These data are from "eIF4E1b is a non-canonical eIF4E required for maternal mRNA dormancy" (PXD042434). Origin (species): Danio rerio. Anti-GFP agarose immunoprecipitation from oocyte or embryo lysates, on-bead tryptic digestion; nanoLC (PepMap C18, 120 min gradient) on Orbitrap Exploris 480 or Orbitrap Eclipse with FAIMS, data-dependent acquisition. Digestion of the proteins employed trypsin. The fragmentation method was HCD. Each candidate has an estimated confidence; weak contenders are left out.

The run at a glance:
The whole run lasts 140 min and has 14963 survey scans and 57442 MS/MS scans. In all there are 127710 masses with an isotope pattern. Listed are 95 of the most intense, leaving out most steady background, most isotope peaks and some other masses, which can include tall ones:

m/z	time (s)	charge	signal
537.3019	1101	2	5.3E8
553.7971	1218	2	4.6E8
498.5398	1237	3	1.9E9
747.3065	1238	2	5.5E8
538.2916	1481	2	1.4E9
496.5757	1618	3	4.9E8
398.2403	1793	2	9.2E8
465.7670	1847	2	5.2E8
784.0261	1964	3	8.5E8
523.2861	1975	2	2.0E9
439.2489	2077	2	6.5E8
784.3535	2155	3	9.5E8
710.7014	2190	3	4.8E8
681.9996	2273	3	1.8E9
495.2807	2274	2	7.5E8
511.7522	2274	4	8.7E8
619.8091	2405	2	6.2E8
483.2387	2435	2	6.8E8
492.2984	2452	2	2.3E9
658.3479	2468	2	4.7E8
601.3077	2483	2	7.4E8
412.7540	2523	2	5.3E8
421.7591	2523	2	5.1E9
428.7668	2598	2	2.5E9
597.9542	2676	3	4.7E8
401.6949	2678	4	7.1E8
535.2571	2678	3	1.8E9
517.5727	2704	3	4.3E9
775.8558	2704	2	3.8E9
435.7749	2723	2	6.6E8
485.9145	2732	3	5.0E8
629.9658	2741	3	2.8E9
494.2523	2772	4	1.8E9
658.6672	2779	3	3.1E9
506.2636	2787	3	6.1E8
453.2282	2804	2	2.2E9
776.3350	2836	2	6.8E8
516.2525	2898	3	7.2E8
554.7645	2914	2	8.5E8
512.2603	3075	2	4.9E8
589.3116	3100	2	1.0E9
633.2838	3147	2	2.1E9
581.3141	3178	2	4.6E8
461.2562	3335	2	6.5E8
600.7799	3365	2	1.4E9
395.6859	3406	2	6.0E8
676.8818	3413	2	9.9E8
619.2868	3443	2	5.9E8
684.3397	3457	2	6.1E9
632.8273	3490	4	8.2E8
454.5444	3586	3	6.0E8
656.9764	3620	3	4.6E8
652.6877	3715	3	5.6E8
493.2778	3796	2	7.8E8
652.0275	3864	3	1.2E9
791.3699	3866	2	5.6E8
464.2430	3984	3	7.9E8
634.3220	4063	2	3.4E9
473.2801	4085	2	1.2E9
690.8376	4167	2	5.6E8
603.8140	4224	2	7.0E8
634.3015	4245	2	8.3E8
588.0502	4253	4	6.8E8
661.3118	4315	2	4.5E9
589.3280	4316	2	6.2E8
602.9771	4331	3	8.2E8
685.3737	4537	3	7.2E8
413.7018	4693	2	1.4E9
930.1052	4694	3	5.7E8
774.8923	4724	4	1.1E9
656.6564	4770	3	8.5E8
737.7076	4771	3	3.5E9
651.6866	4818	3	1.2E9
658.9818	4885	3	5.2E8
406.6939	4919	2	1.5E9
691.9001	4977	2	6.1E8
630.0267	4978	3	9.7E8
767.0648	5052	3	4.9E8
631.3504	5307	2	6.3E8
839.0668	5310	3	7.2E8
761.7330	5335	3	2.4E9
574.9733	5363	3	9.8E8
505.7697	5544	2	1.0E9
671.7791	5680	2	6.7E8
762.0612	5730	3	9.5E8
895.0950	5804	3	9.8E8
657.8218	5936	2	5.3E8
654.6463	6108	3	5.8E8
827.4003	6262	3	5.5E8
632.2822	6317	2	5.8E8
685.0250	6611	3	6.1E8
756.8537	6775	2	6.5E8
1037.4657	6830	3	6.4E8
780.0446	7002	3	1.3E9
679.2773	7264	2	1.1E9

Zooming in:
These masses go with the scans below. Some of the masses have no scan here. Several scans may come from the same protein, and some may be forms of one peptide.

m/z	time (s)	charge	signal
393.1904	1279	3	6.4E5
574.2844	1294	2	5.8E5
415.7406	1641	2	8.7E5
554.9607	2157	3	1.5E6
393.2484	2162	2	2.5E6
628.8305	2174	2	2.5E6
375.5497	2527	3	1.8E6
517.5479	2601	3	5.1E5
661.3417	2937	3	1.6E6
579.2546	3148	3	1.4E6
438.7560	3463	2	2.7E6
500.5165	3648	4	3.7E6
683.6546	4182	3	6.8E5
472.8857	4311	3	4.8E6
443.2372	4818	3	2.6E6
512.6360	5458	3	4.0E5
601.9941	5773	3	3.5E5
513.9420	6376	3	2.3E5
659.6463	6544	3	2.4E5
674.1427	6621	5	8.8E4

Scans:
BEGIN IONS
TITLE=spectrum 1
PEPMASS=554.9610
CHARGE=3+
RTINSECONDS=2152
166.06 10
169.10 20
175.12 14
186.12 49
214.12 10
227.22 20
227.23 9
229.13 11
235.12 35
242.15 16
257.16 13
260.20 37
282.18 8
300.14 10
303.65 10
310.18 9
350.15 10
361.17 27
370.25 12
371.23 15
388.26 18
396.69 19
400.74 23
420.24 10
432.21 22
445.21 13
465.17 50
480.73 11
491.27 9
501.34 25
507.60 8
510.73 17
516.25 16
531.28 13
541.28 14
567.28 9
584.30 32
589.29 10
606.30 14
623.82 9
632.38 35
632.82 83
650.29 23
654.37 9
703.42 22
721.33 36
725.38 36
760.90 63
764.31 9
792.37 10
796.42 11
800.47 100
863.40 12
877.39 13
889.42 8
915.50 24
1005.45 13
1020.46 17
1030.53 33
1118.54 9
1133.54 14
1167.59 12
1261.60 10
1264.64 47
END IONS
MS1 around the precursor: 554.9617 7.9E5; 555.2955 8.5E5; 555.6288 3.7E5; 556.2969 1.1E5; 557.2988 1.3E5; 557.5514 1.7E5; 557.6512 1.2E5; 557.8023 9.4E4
What it could be:
1) AAAGKPHDDPAMLQLK, very strong, 99%
Protein: Talin-1 isoform X1 (tln1, A0A8M2B1K5)
Fragment annotation: 800.47 y7; 632.82 y11²⁺; 760.90 y14²⁺; 465.17 int. PHDD; 186.12 a3; 1264.64 y11; 260.20 y2; 725.38 y13²⁺; 632.38 y5; 235.12 int. PH; 1030.53 y9; 584.30 y10²⁺; 501.34 y4; 915.50 y8; 400.74 y7²⁺; 432.21 b9²⁺; 703.42 y6; 169.10 int. PA; 388.26 y3; 516.25 b11²⁺; 242.15 int. LQ; 371.23 y3-NH3; 541.28 int. PAMLQ; 531.28 y15³⁺; 257.16 int. AGK; 370.25 y3-H2O; 1167.59 y10; 863.40 b9; 480.73 b10²⁺; 796.42 y15²⁺; 350.15 int. PHD; 420.24 int. GKPH; 300.14 int. PAM; 214.12 b3; 623.82 y11-H2O²⁺; 654.37 int. PAMLQL; 507.60 y14³⁺

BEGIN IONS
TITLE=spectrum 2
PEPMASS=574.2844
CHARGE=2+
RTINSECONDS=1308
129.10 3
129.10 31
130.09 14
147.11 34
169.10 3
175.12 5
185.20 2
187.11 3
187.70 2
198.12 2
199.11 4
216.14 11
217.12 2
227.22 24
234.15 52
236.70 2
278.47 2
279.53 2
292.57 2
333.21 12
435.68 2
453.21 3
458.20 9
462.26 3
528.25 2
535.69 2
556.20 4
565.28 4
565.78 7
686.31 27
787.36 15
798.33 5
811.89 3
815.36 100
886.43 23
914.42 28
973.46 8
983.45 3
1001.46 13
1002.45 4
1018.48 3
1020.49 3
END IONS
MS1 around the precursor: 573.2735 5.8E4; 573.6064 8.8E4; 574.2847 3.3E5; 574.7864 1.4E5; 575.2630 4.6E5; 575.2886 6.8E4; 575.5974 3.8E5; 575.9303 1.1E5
What it could be:
1) RGEDDLEVSK, strong, 95%
Protein: Nuclear pore complex protein Nup98-Nup96 (nup98, E7F981)
Fragment annotation: 815.36 b7; 234.15 y2; 147.11 y1; 129.10 y1-H2O; 914.42 b8; 686.31 b6; 886.43 a8; 787.36 a7; 130.09 y1-NH3; 1001.46 b9; 333.21 y3; 216.14 y2-H2O; 458.20 b4; 973.46 a9; 565.78 p-NH3²⁺; 798.33 b7-NH3; 565.28 p-H2O²⁺; 556.20 b5-NH3; 983.45 b9-H2O; 462.26 y4; 169.10 int. VS-H2O; 187.11 int. VS; 217.12 y2-NH3

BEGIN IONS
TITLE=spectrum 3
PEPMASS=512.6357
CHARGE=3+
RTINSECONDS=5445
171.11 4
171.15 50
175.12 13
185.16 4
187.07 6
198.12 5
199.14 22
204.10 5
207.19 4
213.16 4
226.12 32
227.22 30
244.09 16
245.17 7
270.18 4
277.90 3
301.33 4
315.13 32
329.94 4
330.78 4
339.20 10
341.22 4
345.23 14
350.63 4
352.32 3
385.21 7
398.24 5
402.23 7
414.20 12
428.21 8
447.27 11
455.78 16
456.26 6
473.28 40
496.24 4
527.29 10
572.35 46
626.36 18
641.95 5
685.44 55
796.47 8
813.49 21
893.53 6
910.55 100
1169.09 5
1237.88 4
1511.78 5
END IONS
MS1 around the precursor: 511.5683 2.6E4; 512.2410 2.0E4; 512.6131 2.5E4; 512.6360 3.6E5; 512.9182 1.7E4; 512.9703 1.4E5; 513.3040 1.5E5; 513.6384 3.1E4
What it could be:
1) VVADQIPQLVQGLR, very strong, 99%
Protein: Talin-1 isoform X1 (tln1, A0A8M2B1K5)
Fragment annotation: 910.55 y8; 685.44 y6; 171.15 a2; 572.35 y5; 473.28 y4; 226.12 int. PQ; 315.13 int. ADQ; 199.14 b2; 813.49 y7; 626.36 b6; 244.09 int. DQ; 455.78 y8²⁺; 345.23 y3; 175.12 y1; 414.20 int. VADQ; 447.27 y8-NH3²⁺; 339.20 int. QIP; 428.21 int. ADQI; 796.47 y7-NH3; 385.21 b4; 456.26 y4-NH3; 187.07 int. AD; 893.53 y8-NH3; 198.12 int. PQ-CO; 341.22 int. QLV; 213.16 int. LV; 185.16 int. LV-CO; 496.24 b5-NH3; 171.11 int. VA; 270.18 b3

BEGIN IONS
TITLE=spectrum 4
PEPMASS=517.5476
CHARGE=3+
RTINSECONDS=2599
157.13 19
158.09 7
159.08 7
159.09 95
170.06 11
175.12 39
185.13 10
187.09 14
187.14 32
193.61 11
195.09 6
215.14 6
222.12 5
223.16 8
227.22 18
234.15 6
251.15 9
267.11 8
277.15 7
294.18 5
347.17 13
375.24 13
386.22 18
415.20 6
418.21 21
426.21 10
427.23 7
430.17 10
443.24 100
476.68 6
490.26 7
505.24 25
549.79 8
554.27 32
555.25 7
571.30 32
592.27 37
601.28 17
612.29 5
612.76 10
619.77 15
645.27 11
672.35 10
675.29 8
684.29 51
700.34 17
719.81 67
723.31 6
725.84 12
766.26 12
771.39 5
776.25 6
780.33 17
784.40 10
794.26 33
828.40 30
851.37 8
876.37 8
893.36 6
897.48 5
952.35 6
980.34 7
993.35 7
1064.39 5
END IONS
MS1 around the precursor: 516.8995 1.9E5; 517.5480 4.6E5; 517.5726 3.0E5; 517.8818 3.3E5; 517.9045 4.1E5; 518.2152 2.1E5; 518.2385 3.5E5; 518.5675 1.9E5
What it could be:
1) YEHGTGC[+45.9877]WQGPNR, strong, 90%
Protein: Glucosidase 2 subunit beta (prkcsh, A0A8M2BBI5)
Fragment annotation: 443.24 y4; 159.09 immonium W; 175.12 y1; 794.26 b7; 554.27 y5-NH3; 571.30 y5; 386.22 y3; 766.26 a7; 193.61 y3²⁺; 645.27 b6; 430.17 b3; 426.21 y4-NH3; 158.09 y1-NH3; 980.34 b8; 776.25 b7-H2O; 952.35 a8; 222.12 y4²⁺

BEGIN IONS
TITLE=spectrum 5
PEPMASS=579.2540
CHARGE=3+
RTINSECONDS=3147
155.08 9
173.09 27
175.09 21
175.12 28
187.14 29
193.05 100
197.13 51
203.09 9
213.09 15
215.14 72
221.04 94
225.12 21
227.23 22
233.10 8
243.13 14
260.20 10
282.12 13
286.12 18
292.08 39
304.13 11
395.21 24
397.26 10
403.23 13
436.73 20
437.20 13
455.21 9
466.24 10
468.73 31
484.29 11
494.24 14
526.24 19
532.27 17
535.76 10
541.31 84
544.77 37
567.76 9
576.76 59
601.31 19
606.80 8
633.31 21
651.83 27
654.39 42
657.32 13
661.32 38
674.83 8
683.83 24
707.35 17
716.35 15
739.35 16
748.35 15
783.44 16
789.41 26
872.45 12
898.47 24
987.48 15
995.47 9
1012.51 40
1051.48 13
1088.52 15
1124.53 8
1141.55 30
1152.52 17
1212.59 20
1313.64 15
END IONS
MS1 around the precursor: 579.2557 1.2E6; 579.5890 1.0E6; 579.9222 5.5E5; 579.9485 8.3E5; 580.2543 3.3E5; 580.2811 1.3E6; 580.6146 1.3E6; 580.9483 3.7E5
What it could be:
1) C[+45.9877]AAMTAENDEIGSHIK, strong, 90%
Protein: Talin-1 isoform X1 (tln1, A0A8M2B1K5)
Fragment annotation: 193.05 a2; 221.04 b2; 541.31 y5; 654.39 y6; 1012.51 y9; 292.08 b3; 1141.55 y10; 395.21 int. IGSH; 898.47 y8; 1212.59 y11; 286.12 int. AMT-H2O; 783.44 y7; 1313.64 y12; 282.12 int. GSH; 657.32 y12²⁺; 484.29 y4; 304.13 int. AMT; 397.26 y3; 260.20 y2; 995.47 y9-NH3; 1124.53 y10-NH3; 606.80 y11²⁺
Apparently also in the isolation window: ELETLTDM[Oxidation]KEELDR [z=3] - 175.12 y1; 243.13 b2; 403.23 y3; 532.27 y4; 661.32 y5; 789.41 y6; 1051.48 y8; 1152.52 y9

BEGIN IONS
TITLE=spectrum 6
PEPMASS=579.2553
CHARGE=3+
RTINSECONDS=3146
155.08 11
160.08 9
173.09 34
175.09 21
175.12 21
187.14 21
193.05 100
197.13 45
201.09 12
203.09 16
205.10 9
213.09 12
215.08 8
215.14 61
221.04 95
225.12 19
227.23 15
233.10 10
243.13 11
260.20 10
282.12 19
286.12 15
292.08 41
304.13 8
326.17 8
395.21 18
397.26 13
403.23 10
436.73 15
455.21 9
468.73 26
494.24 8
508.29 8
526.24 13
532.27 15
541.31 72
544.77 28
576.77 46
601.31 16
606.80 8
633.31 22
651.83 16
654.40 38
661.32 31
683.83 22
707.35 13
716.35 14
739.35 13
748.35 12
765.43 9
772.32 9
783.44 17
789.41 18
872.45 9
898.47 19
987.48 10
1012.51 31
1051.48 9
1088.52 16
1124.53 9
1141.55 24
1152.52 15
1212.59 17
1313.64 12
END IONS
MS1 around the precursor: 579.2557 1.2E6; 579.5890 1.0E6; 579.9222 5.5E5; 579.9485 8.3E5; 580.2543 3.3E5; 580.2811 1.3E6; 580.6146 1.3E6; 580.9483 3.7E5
Same precursor as scan 5 and at about the same time. The peaks in common include scan 5's y6, y7, y8, y9, y10, y11, y11²⁺ and y12.
What it could be:
1) C[+45.9877]AAMTAENDEIGSHIK, strong, 90%
Protein: Talin-1 isoform X1 (tln1, A0A8M2B1K5)
Fragment annotation: 193.05 a2; 221.04 b2; 541.31 y5; 292.08 b3; 654.40 y6; 1012.51 y9; 1141.55 y10; 898.47 y8; 282.12 int. GSH; 395.21 int. IGSH; 1212.59 y11; 783.44 y7; 286.12 int. AMT-H2O; 397.26 y3; 1313.64 y12; 260.20 y2; 1124.53 y10-NH3; 765.43 y7-H2O; 304.13 int. AMT; 606.80 y11²⁺
Apparently also in the isolation window: ELETLTDM[Oxidation]KEELDR [z=3] - 175.12 y1; 243.13 b2; 403.23 y3; 532.27 y4; 661.32 y5; 789.41 y6; 1051.48 y8; 1152.52 y9

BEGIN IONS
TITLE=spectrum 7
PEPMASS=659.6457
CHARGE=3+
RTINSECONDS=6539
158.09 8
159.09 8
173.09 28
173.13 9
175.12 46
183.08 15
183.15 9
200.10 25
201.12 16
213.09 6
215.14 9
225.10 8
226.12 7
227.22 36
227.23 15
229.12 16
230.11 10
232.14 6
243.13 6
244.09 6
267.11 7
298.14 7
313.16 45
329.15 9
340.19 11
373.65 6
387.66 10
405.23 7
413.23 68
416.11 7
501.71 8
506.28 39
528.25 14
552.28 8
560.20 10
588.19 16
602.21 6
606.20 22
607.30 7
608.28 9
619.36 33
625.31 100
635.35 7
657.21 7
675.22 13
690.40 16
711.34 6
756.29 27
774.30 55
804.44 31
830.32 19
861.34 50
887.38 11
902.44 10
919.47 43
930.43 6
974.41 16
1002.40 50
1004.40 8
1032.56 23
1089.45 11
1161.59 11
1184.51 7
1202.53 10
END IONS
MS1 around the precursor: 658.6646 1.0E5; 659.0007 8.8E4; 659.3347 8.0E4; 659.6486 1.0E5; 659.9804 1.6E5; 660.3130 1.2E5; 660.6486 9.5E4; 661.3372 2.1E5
What it could be:
1) AQEAC[+45.9877]GPLEIDNALTMVR, strong, 90%
Protein: Talin-1 isoform X1 (tln1, A0A8M2B1K5)
Fragment annotation: 175.12 y1; 919.47 y8; 506.28 y4; 619.36 y5; 804.44 y7; 200.10 b2; 1032.56 y9; 606.20 b6; 588.19 b6-H2O; 690.40 y6; 183.08 b2-NH3; 1161.59 y10; 340.19 int. PLE; 902.44 y8-NH3; 329.15 b3; 158.09 y1-NH3; 405.23 y3

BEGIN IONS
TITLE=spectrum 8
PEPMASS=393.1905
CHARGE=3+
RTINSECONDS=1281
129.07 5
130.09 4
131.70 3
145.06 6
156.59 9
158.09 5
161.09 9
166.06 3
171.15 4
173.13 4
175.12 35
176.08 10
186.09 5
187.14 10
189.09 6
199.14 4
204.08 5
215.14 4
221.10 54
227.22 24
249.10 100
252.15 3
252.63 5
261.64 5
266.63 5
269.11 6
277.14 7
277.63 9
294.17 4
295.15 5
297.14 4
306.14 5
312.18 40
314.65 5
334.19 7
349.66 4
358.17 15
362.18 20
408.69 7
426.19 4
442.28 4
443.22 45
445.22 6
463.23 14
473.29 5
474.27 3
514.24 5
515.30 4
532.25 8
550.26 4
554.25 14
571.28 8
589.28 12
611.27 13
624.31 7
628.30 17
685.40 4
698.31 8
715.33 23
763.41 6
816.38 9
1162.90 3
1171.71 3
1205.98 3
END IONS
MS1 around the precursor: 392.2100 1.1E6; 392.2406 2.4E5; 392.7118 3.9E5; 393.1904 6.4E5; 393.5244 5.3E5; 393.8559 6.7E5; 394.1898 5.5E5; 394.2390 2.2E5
What it could be:
1) [Gln->pyro-Glu]-QHITSGQMHR, very strong, 99%
Protein: Talin-1 isoform X1 (tln1, A0A8M2B1K5)
Fragment annotation: 249.10 b2; 221.10 a2; 443.22 y3; 312.18 y2; 175.12 y1; 715.33 y6; 362.18 b3; 628.30 y5; 358.17 y6²⁺; 554.25 y4-NH3; 463.23 b4; 611.27 y5-NH3; 589.28 b6-H2O; 187.14 int. IT-CO; 816.38 y7; 161.09 int. TS-CO; 277.63 y4-NH3²⁺; 156.59 y2²⁺; 571.28 y4; 698.31 y6-NH3; 532.25 b5-H2O; 408.69 y7²⁺; 334.19 a3; 445.22 b4-H2O; 145.06 int. SG; 269.11 int. MH; 189.09 int. TS; 306.14 y5-NH3²⁺; 295.15 y2-NH3; 266.63 b5-H2O²⁺; 314.65 y5²⁺; 158.09 y1-NH3; 186.09 int. GQ; 426.19 y3-NH3; 349.66 y6-NH3²⁺; 550.26 b5; 215.14 int. IT; 294.17 y2-H2O

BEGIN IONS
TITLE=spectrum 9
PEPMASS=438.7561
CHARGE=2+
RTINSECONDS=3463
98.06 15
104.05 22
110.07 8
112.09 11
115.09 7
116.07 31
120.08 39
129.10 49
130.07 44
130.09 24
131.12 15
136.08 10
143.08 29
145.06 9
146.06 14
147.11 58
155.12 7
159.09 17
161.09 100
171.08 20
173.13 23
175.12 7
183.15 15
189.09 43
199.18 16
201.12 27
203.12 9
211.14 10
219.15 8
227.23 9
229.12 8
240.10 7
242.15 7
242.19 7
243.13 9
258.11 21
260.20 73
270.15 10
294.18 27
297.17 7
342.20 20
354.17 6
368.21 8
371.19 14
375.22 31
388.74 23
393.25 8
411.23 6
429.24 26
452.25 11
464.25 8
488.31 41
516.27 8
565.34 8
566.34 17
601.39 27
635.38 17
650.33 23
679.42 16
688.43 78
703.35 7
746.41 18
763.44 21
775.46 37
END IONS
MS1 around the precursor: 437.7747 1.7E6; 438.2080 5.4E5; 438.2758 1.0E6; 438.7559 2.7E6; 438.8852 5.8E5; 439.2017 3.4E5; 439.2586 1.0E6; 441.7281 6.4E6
What it could be:
1) TSSLLDLK, very strong, 99%
Protein: Tetraspanin (cd81a, Q6PFU1)
Fragment annotation: 161.09 a2; 688.43 y6; 260.20 y2; 147.11 y1; 129.10 y1-H2O; 189.09 b2; 488.31 y4; 775.46 y7; 375.22 y3; 601.39 y5; 201.12 int. SL; 429.24 int. SLLD; 130.09 y1-NH3; 173.13 int. SL-CO; 258.11 b3-H2O; 171.08 b2-H2O; 342.20 int. LLD; 371.19 b4-H2O; 229.12 int. LD; 242.19 y2-H2O

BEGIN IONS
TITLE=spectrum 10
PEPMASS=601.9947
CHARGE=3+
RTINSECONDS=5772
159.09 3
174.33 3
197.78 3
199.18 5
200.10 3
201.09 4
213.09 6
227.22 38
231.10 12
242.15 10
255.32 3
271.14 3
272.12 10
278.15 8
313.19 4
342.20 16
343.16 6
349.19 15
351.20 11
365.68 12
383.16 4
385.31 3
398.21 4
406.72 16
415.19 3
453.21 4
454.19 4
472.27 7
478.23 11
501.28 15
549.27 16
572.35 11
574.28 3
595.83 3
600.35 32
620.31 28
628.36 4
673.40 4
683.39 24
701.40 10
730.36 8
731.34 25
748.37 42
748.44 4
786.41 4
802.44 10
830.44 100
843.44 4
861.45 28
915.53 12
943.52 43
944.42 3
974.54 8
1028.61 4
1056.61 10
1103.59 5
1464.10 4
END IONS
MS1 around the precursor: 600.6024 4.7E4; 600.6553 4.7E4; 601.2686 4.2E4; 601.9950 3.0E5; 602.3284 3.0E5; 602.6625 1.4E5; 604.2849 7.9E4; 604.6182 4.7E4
What it could be:
1) RVASSVTELIQAAEAMK, very strong, 99%
Protein: Talin-1 isoform X1 (tln1, A0A8M2B1K5)
Fragment annotation: 830.44 b8; 943.52 b9; 748.37 y7; 600.35 b6; 861.45 y8; 620.31 y6; 731.34 y7-NH3; 683.39 b7-H2O; 342.20 b7-H2O²⁺; 549.27 y5; 406.72 b8-H2O²⁺; 501.28 b5; 349.19 y3; 365.68 y7-H2O²⁺; 915.53 a9; 231.10 int. TE; 478.23 y4; 572.35 a6; 351.20 b7²⁺; 802.44 a8; 272.12 int. AAE; 1056.61 b10; 242.15 int. IQ; 701.40 b7; 278.15 y2; 730.36 y7-H2O; 974.54 y9; 472.27 b9²⁺; 213.09 int. TE-H2O; 343.16 int. AAEA; 1103.59 y10; 201.09 int. AE; 628.36 b12²⁺; 313.19 int. IQA; 673.40 a7; 843.44 y8-H2O; 1028.61 a10; 271.14 int. QAA; 200.10 int. QA

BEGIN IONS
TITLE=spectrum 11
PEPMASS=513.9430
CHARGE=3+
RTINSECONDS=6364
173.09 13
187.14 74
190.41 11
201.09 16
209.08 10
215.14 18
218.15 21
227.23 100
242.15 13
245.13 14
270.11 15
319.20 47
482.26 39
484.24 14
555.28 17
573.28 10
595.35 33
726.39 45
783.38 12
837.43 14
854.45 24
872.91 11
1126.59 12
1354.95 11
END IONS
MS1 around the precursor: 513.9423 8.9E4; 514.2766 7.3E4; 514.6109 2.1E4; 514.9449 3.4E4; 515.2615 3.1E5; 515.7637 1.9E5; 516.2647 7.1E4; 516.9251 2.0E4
What it could be:
1) TLAESALQMLYTAK, very strong, 99%
Protein: Talin-1 isoform X1 (tln1, A0A8M2B1K5)
Fragment annotation: 187.14 a2; 319.20 y3; 726.39 y6; 482.26 y4; 595.35 y5; 854.45 y7; 218.15 y2; 215.14 b2; 555.28 b6-H2O; 201.09 int. AE; 837.43 y7-NH3; 245.13 int. ML; 484.24 b5-H2O; 173.09 int. TA; 242.15 int. LQ; 573.28 b6

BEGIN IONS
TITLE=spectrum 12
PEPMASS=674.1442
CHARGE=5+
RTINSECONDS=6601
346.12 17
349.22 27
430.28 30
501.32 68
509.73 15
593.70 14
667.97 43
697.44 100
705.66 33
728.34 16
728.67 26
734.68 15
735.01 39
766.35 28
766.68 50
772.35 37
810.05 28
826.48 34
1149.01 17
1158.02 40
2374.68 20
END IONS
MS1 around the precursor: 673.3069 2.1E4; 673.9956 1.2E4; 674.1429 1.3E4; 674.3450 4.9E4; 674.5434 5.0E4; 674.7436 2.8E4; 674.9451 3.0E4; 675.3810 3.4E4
What it could be:
1) DDISHEALHEQMAASVHEISNLIEPVAIAAR, weak, 60%
2) none of these, weak, 40%
Protein: Talin-1 isoform X1 (tln1, A0A8M2B1K5), if the peptide is right
Fragment annotation: 697.44 y7; 501.32 y5; 1158.02 b21²⁺; 772.35 b21³⁺; 826.48 y8; 430.28 y4; 810.05 b22³⁺; 349.22 y7²⁺; 509.73 b9²⁺

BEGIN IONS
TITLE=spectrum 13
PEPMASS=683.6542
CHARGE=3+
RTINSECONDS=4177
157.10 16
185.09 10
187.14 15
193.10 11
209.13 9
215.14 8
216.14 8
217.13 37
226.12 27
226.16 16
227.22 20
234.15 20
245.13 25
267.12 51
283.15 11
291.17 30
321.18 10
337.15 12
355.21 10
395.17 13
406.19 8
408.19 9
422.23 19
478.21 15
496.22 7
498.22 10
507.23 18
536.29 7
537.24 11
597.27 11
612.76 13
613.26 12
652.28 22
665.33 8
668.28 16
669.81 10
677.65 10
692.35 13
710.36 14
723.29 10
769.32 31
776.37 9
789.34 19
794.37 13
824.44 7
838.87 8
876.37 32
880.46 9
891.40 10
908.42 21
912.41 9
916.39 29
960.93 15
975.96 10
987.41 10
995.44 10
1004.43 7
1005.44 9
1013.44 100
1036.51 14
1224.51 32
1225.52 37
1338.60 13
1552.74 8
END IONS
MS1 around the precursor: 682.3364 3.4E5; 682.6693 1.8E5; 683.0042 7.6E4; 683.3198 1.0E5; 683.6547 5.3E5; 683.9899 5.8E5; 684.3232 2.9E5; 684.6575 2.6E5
What it could be:
1) KPFYEENKPFTC[+45.9877]LDGSK, strong, 90%
Protein: Glucosidase 2 subunit beta (prkcsh, A0A8M2BBI5)
Fragment annotation: 1013.44 y9; 217.13 int. PF-CO; 769.32 y7; 291.17 y3; 916.39 y8; 245.13 int. PF; 908.42 b7; 234.15 y2; 507.23 y9²⁺; 226.16 b2; 668.28 y6; 960.93 y16²⁺; 1036.51 b8; 794.37 b6; 891.40 b7-NH3; 995.44 y9-H2O; 498.22 y9-H2O²⁺; 355.21 b3-H2O; 723.29 int. PFTC[+45.9877]LD; 677.65 p-H2O³⁺; 408.19 int. PFY; 912.41 y15²⁺; 776.37 b6-H2O; 209.13 b2-NH3; 406.19 y4; 838.87 y14²⁺; 216.14 y2-H2O; 665.33 b5; 536.29 b4

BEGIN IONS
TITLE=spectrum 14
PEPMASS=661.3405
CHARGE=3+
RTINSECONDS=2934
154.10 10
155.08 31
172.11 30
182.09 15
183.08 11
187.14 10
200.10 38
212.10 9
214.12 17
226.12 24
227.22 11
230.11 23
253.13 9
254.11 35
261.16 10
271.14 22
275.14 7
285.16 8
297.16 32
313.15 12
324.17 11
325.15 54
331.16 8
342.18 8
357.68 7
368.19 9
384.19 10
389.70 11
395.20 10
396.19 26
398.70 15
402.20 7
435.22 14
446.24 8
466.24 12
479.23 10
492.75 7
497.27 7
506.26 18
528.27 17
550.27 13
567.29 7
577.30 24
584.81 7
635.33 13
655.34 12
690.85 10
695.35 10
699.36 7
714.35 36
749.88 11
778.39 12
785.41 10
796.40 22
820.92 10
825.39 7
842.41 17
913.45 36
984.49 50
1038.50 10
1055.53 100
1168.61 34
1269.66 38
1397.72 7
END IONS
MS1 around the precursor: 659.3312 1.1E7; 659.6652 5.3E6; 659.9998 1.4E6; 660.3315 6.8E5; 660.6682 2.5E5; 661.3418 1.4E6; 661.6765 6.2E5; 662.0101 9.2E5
What it could be:
1) QAAAAATQTIAAAQHAASSNK, very strong, 99%
Protein: Talin-1 isoform X1 (tln1, A0A8M2B1K5)
Fragment annotation: 1055.53 y11; 325.15 b4-NH3; 984.49 y10; 1269.66 y13; 200.10 b2; 714.35 y7; 913.45 y9; 254.11 b3-NH3; 1168.61 y12; 172.11 a2; 396.19 b5-NH3; 577.30 y6; 230.11 int. TQ; 796.40 b9-H2O; 271.14 b3; 506.26 y5; 214.12 int. AAA; 528.27 y11²⁺; 842.41 y8; 182.09 b2-H2O; 435.22 y4; 635.33 y13²⁺; 466.24 b6-H2O; 655.34 p-H2O³⁺; 324.17 b4-H2O; 749.88 y15²⁺; 183.08 b2-NH3; 395.20 b5-H2O; 785.41 y16²⁺; 695.35 b8-H2O; 1038.50 y11-NH3; 261.16 y2; 820.92 y17²⁺; 690.85 y14-NH3²⁺; 212.10 int. TQ-H2O; 253.13 b3-H2O; 285.16 int. AAAA; 331.16 y3-NH3; 342.18 b4; 402.20 int. ATQT; 584.81 y12²⁺; 825.39 y8-NH3; 567.29 b7-H2O; 1397.72 y14; 492.75 y10²⁺; 699.36 y14²⁺; 357.68 y7²⁺

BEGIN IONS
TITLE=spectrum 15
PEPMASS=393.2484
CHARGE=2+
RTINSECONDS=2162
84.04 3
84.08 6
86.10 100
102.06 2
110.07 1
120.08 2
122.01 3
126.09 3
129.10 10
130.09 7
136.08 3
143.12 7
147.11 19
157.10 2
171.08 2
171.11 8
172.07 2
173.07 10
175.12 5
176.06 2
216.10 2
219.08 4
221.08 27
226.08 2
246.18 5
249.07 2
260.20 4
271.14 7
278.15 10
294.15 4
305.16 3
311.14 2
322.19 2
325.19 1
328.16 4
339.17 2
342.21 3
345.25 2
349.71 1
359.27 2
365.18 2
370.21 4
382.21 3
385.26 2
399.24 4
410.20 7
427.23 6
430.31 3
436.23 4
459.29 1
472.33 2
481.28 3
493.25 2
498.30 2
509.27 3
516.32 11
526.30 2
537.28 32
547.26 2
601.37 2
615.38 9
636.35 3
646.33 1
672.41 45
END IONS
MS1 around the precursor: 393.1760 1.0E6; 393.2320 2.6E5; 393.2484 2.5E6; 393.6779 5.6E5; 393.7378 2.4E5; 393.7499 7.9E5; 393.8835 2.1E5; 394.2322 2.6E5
What it could be:
1) IGVGNVVK, very strong, 98%
Protein: Talin-1 isoform X1 (tln1, A0A8M2B1K5)
Fragment annotation: 86.10 immonium L/I; 672.41 y7; 147.11 y1; 516.32 y5; 129.10 y1-H2O; 615.38 y6; 171.11 b2; 130.09 y1-NH3; 143.12 a2; 271.14 int. VGN; 84.08 immonium K-NH3; 246.18 y2; 370.21 int. VGNV; 328.16 int. GVGN; 157.10 int. GV; 345.25 y3; 172.07 int. GN; 459.29 y4

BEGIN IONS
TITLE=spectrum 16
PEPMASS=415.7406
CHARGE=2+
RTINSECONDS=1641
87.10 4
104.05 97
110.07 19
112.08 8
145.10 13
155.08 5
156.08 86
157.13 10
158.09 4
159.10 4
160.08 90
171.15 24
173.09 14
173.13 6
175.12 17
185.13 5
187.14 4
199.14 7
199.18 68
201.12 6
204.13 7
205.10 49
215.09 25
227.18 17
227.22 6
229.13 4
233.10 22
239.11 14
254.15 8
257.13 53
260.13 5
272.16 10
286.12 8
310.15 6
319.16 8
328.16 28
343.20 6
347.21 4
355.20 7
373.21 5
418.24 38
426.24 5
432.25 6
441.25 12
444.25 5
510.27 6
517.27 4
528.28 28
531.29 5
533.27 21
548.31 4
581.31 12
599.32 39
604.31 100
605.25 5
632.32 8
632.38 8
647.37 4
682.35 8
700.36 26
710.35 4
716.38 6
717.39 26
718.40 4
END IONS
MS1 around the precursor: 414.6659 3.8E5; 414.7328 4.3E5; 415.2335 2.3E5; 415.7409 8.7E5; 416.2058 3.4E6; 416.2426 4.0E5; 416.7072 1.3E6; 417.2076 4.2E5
What it could be:
1) LLADATAR, very strong, 99%
Protein: Talin-1 isoform X1 (tln1, A0A8M2B1K5)
Fragment annotation: 604.31 y6; 199.18 a2; 418.24 y4; 717.39 y7; 700.36 y7-NH3; 533.27 y5; 227.18 b2; 175.12 y1; 347.21 y3; 229.13 y2-NH3; 158.09 y1-NH3

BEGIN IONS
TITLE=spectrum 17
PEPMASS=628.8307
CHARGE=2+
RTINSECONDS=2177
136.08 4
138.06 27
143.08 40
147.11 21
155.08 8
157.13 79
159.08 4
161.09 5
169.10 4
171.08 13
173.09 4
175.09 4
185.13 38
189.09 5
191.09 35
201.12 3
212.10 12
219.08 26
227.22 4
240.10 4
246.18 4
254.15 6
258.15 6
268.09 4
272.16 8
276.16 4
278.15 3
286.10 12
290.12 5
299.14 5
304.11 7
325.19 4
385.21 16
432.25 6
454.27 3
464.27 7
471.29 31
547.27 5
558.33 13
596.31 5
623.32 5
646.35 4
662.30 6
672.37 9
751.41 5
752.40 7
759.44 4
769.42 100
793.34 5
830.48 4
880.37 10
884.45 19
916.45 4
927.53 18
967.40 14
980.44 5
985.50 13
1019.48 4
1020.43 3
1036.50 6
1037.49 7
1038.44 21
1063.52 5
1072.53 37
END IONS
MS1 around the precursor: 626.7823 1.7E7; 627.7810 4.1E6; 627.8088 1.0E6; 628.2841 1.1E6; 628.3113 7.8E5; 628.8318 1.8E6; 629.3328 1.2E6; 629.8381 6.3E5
What it could be:
1) ALSTDPNSPNLK, very strong, 99%
Protein: Talin-1 isoform X1 (tln1, A0A8M2B1K5)
Fragment annotation: 769.42 y7; 157.13 a2; 185.13 b2; 1072.53 y10; 471.29 y4; 147.11 y1; 884.45 y8; 385.21 y7²⁺; 558.33 y5; 985.50 y9; 171.08 int. ST-H2O; 286.10 int. STD-H2O; 212.10 int. PN; 672.37 y6; 272.16 b3; 304.11 int. STD; 752.40 y7-NH3; 254.15 b3-H2O; 299.14 int. PNS; 751.41 y7-H2O; 980.44 b10-NH3; 189.09 int. ST; 161.09 int. ST-CO; 623.32 int. PNSPNL; 325.19 int. PNL; 454.27 y4-NH3; 201.12 int. LS
Apparently also in the isolation window: SMASSMDDGEVK [z=2] - 219.08 b2; 246.18 y2; 290.12 b3; 432.25 y4; 547.27 y5; 662.30 y6; 793.34 y7; 880.37 y8; 967.40 y9; 1038.44 y10

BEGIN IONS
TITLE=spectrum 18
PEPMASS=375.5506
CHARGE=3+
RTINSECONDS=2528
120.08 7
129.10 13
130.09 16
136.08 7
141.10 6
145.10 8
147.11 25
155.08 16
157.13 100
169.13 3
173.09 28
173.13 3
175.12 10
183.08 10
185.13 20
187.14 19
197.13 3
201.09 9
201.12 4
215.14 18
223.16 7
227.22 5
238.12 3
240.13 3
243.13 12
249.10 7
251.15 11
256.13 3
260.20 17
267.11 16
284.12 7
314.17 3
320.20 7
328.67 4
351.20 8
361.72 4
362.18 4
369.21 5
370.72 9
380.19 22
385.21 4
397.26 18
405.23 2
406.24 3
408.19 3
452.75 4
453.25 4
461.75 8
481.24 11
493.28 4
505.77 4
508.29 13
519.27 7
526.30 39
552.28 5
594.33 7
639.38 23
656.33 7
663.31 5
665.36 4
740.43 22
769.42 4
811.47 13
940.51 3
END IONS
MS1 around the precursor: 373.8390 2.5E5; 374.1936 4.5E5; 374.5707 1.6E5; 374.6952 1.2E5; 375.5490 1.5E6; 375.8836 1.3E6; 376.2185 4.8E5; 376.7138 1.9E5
What it could be:
1) ALEATIEHIK, very strong, 99%
Protein: Talin-1 isoform X1 (tln1, A0A8M2B1K5)
Fragment annotation: 157.13 a2; 526.30 y4; 173.09 int. AT; 147.11 y1; 639.38 y5; 740.43 y6; 380.19 int. IEH; 185.13 b2; 187.14 int. TI-CO; 397.26 y3; 215.14 int. TI; 260.20 y2; 267.11 int. EH; 155.08 int. AT-H2O; 130.09 y1-NH3; 508.29 y4-H2O; 129.10 y1-H2O; 811.47 y7; 243.13 int. LE; 251.15 int. HI; 481.24 int. TIEH; 183.08 int. EA-H2O; 370.72 y6²⁺; 201.09 int. EA; 461.75 y8-H2O²⁺; 145.10 int. AT-CO; 249.10 int. EH-H2O; 320.20 y5²⁺; 223.16 int. HI-CO; 361.72 y6-H2O²⁺; 385.21 b4; 493.28 int. IEHI; 362.18 int. IEH-H2O; 197.13 int. TI-H2O; 940.51 y8; 406.24 y7²⁺; 314.17 b3

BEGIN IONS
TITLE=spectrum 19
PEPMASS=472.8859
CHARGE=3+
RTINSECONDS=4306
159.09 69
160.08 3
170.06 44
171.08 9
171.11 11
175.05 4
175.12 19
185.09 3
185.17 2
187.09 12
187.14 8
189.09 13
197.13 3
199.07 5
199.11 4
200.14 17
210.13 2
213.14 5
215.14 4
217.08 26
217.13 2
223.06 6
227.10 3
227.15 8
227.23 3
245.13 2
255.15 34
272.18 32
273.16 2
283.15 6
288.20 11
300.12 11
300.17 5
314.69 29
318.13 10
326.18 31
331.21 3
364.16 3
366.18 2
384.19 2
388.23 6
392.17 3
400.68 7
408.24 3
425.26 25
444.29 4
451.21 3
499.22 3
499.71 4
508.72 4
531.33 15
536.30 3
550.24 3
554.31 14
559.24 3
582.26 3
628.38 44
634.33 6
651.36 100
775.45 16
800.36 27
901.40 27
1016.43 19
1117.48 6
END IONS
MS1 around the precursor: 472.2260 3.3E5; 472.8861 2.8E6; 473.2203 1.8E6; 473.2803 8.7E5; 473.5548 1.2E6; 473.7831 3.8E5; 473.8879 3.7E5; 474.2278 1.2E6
What it could be:
1) WLTDTC[+45.9877]PEHLR, strong, 90%
Protein: Tetraspanin (cd81a, Q6PFU1)
Fragment annotation: 651.36 y5; 159.09 immonium W; 272.18 a2; 326.18 y5²⁺; 800.36 y6; 901.40 y7; 217.08 int. TD; 425.26 y3; 1016.43 y8; 175.12 y1; 554.31 y4; 189.09 int. TD-CO; 300.12 int. TDT-H2O; 288.20 y2; 318.13 int. TDT; 187.14 int. LT-CO; 400.68 y6²⁺; 1117.48 y9; 634.33 y5-NH3; 199.07 int. TD-H2O; 213.14 y3²⁺; 300.17 b2; 215.14 int. LT; 508.72 y8²⁺; 199.11 int. PE-CO; 499.71 y8-H2O²⁺; 408.24 y3-NH3; 227.10 int. PE; 364.16 int. PEH; 559.24 y9²⁺; 197.13 int. LT-H2O; 451.21 y7²⁺; 550.24 y9-H2O²⁺; 392.17 y6-NH3²⁺; 536.30 y4-H2O

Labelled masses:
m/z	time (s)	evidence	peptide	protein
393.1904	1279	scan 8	[Gln->pyro-Glu]-QHITSGQMHR	tln1
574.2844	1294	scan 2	RGEDDLEVSK	nup98
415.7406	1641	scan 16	LLADATAR	tln1
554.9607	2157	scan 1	AAAGKPHDDPAMLQLK	tln1
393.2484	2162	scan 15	IGVGNVVK	tln1
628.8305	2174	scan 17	ALSTDPNSPNLK	tln1
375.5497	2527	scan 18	ALEATIEHIK	tln1
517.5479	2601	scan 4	YEHGTGC[+45.9877]WQGPNR	prkcsh
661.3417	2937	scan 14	QAAAAATQTIAAAQHAASSNK	tln1
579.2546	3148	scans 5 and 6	C[+45.9877]AAMTAENDEIGSHIK	tln1
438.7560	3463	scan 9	TSSLLDLK	cd81a
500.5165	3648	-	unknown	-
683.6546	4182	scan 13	KPFYEENKPFTC[+45.9877]LDGSK	prkcsh
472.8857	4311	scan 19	WLTDTC[+45.9877]PEHLR	cd81a
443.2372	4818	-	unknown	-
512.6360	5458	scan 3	VVADQIPQLVQGLR	tln1
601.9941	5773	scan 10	RVASSVTELIQAAEAMK	tln1
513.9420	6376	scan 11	TLAESALQMLYTAK	tln1
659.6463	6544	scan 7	AQEAC[+45.9877]GPLEIDNALTMVR	tln1
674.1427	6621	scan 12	DDISHEALHEQMAASVHEISNLIEPVAIAAR (uncertain)	tln1, if the peptide is right

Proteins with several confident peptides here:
- Scans 1, 3, 5, 6, 7, 8, 10, 11, 14, 15, 16, 17 and 18: 12 peptides of Talin-1 isoform X1 (tln1, A0A8M2B1K5). These scans cover residues 8-15, 473-482, 881-888, 942-962, 976-989, 1059-1076, 1339-1350, 1785-1798, 1919-1934, 2117-2132, 2162-2171 and 2292-2308 of its 2560 residues. Scan 12 may belong here too.
- Scans 4 and 13: 2 peptides of Glucosidase 2 subunit beta (prkcsh, A0A8M2BBI5). These scans cover residues 76-92 and 509-521 of its 572 residues.
- Scans 9 and 19: 2 peptides of Tetraspanin (cd81a, Q6PFU1). These scans cover residues 43-50 and 174-184 of its 236 residues.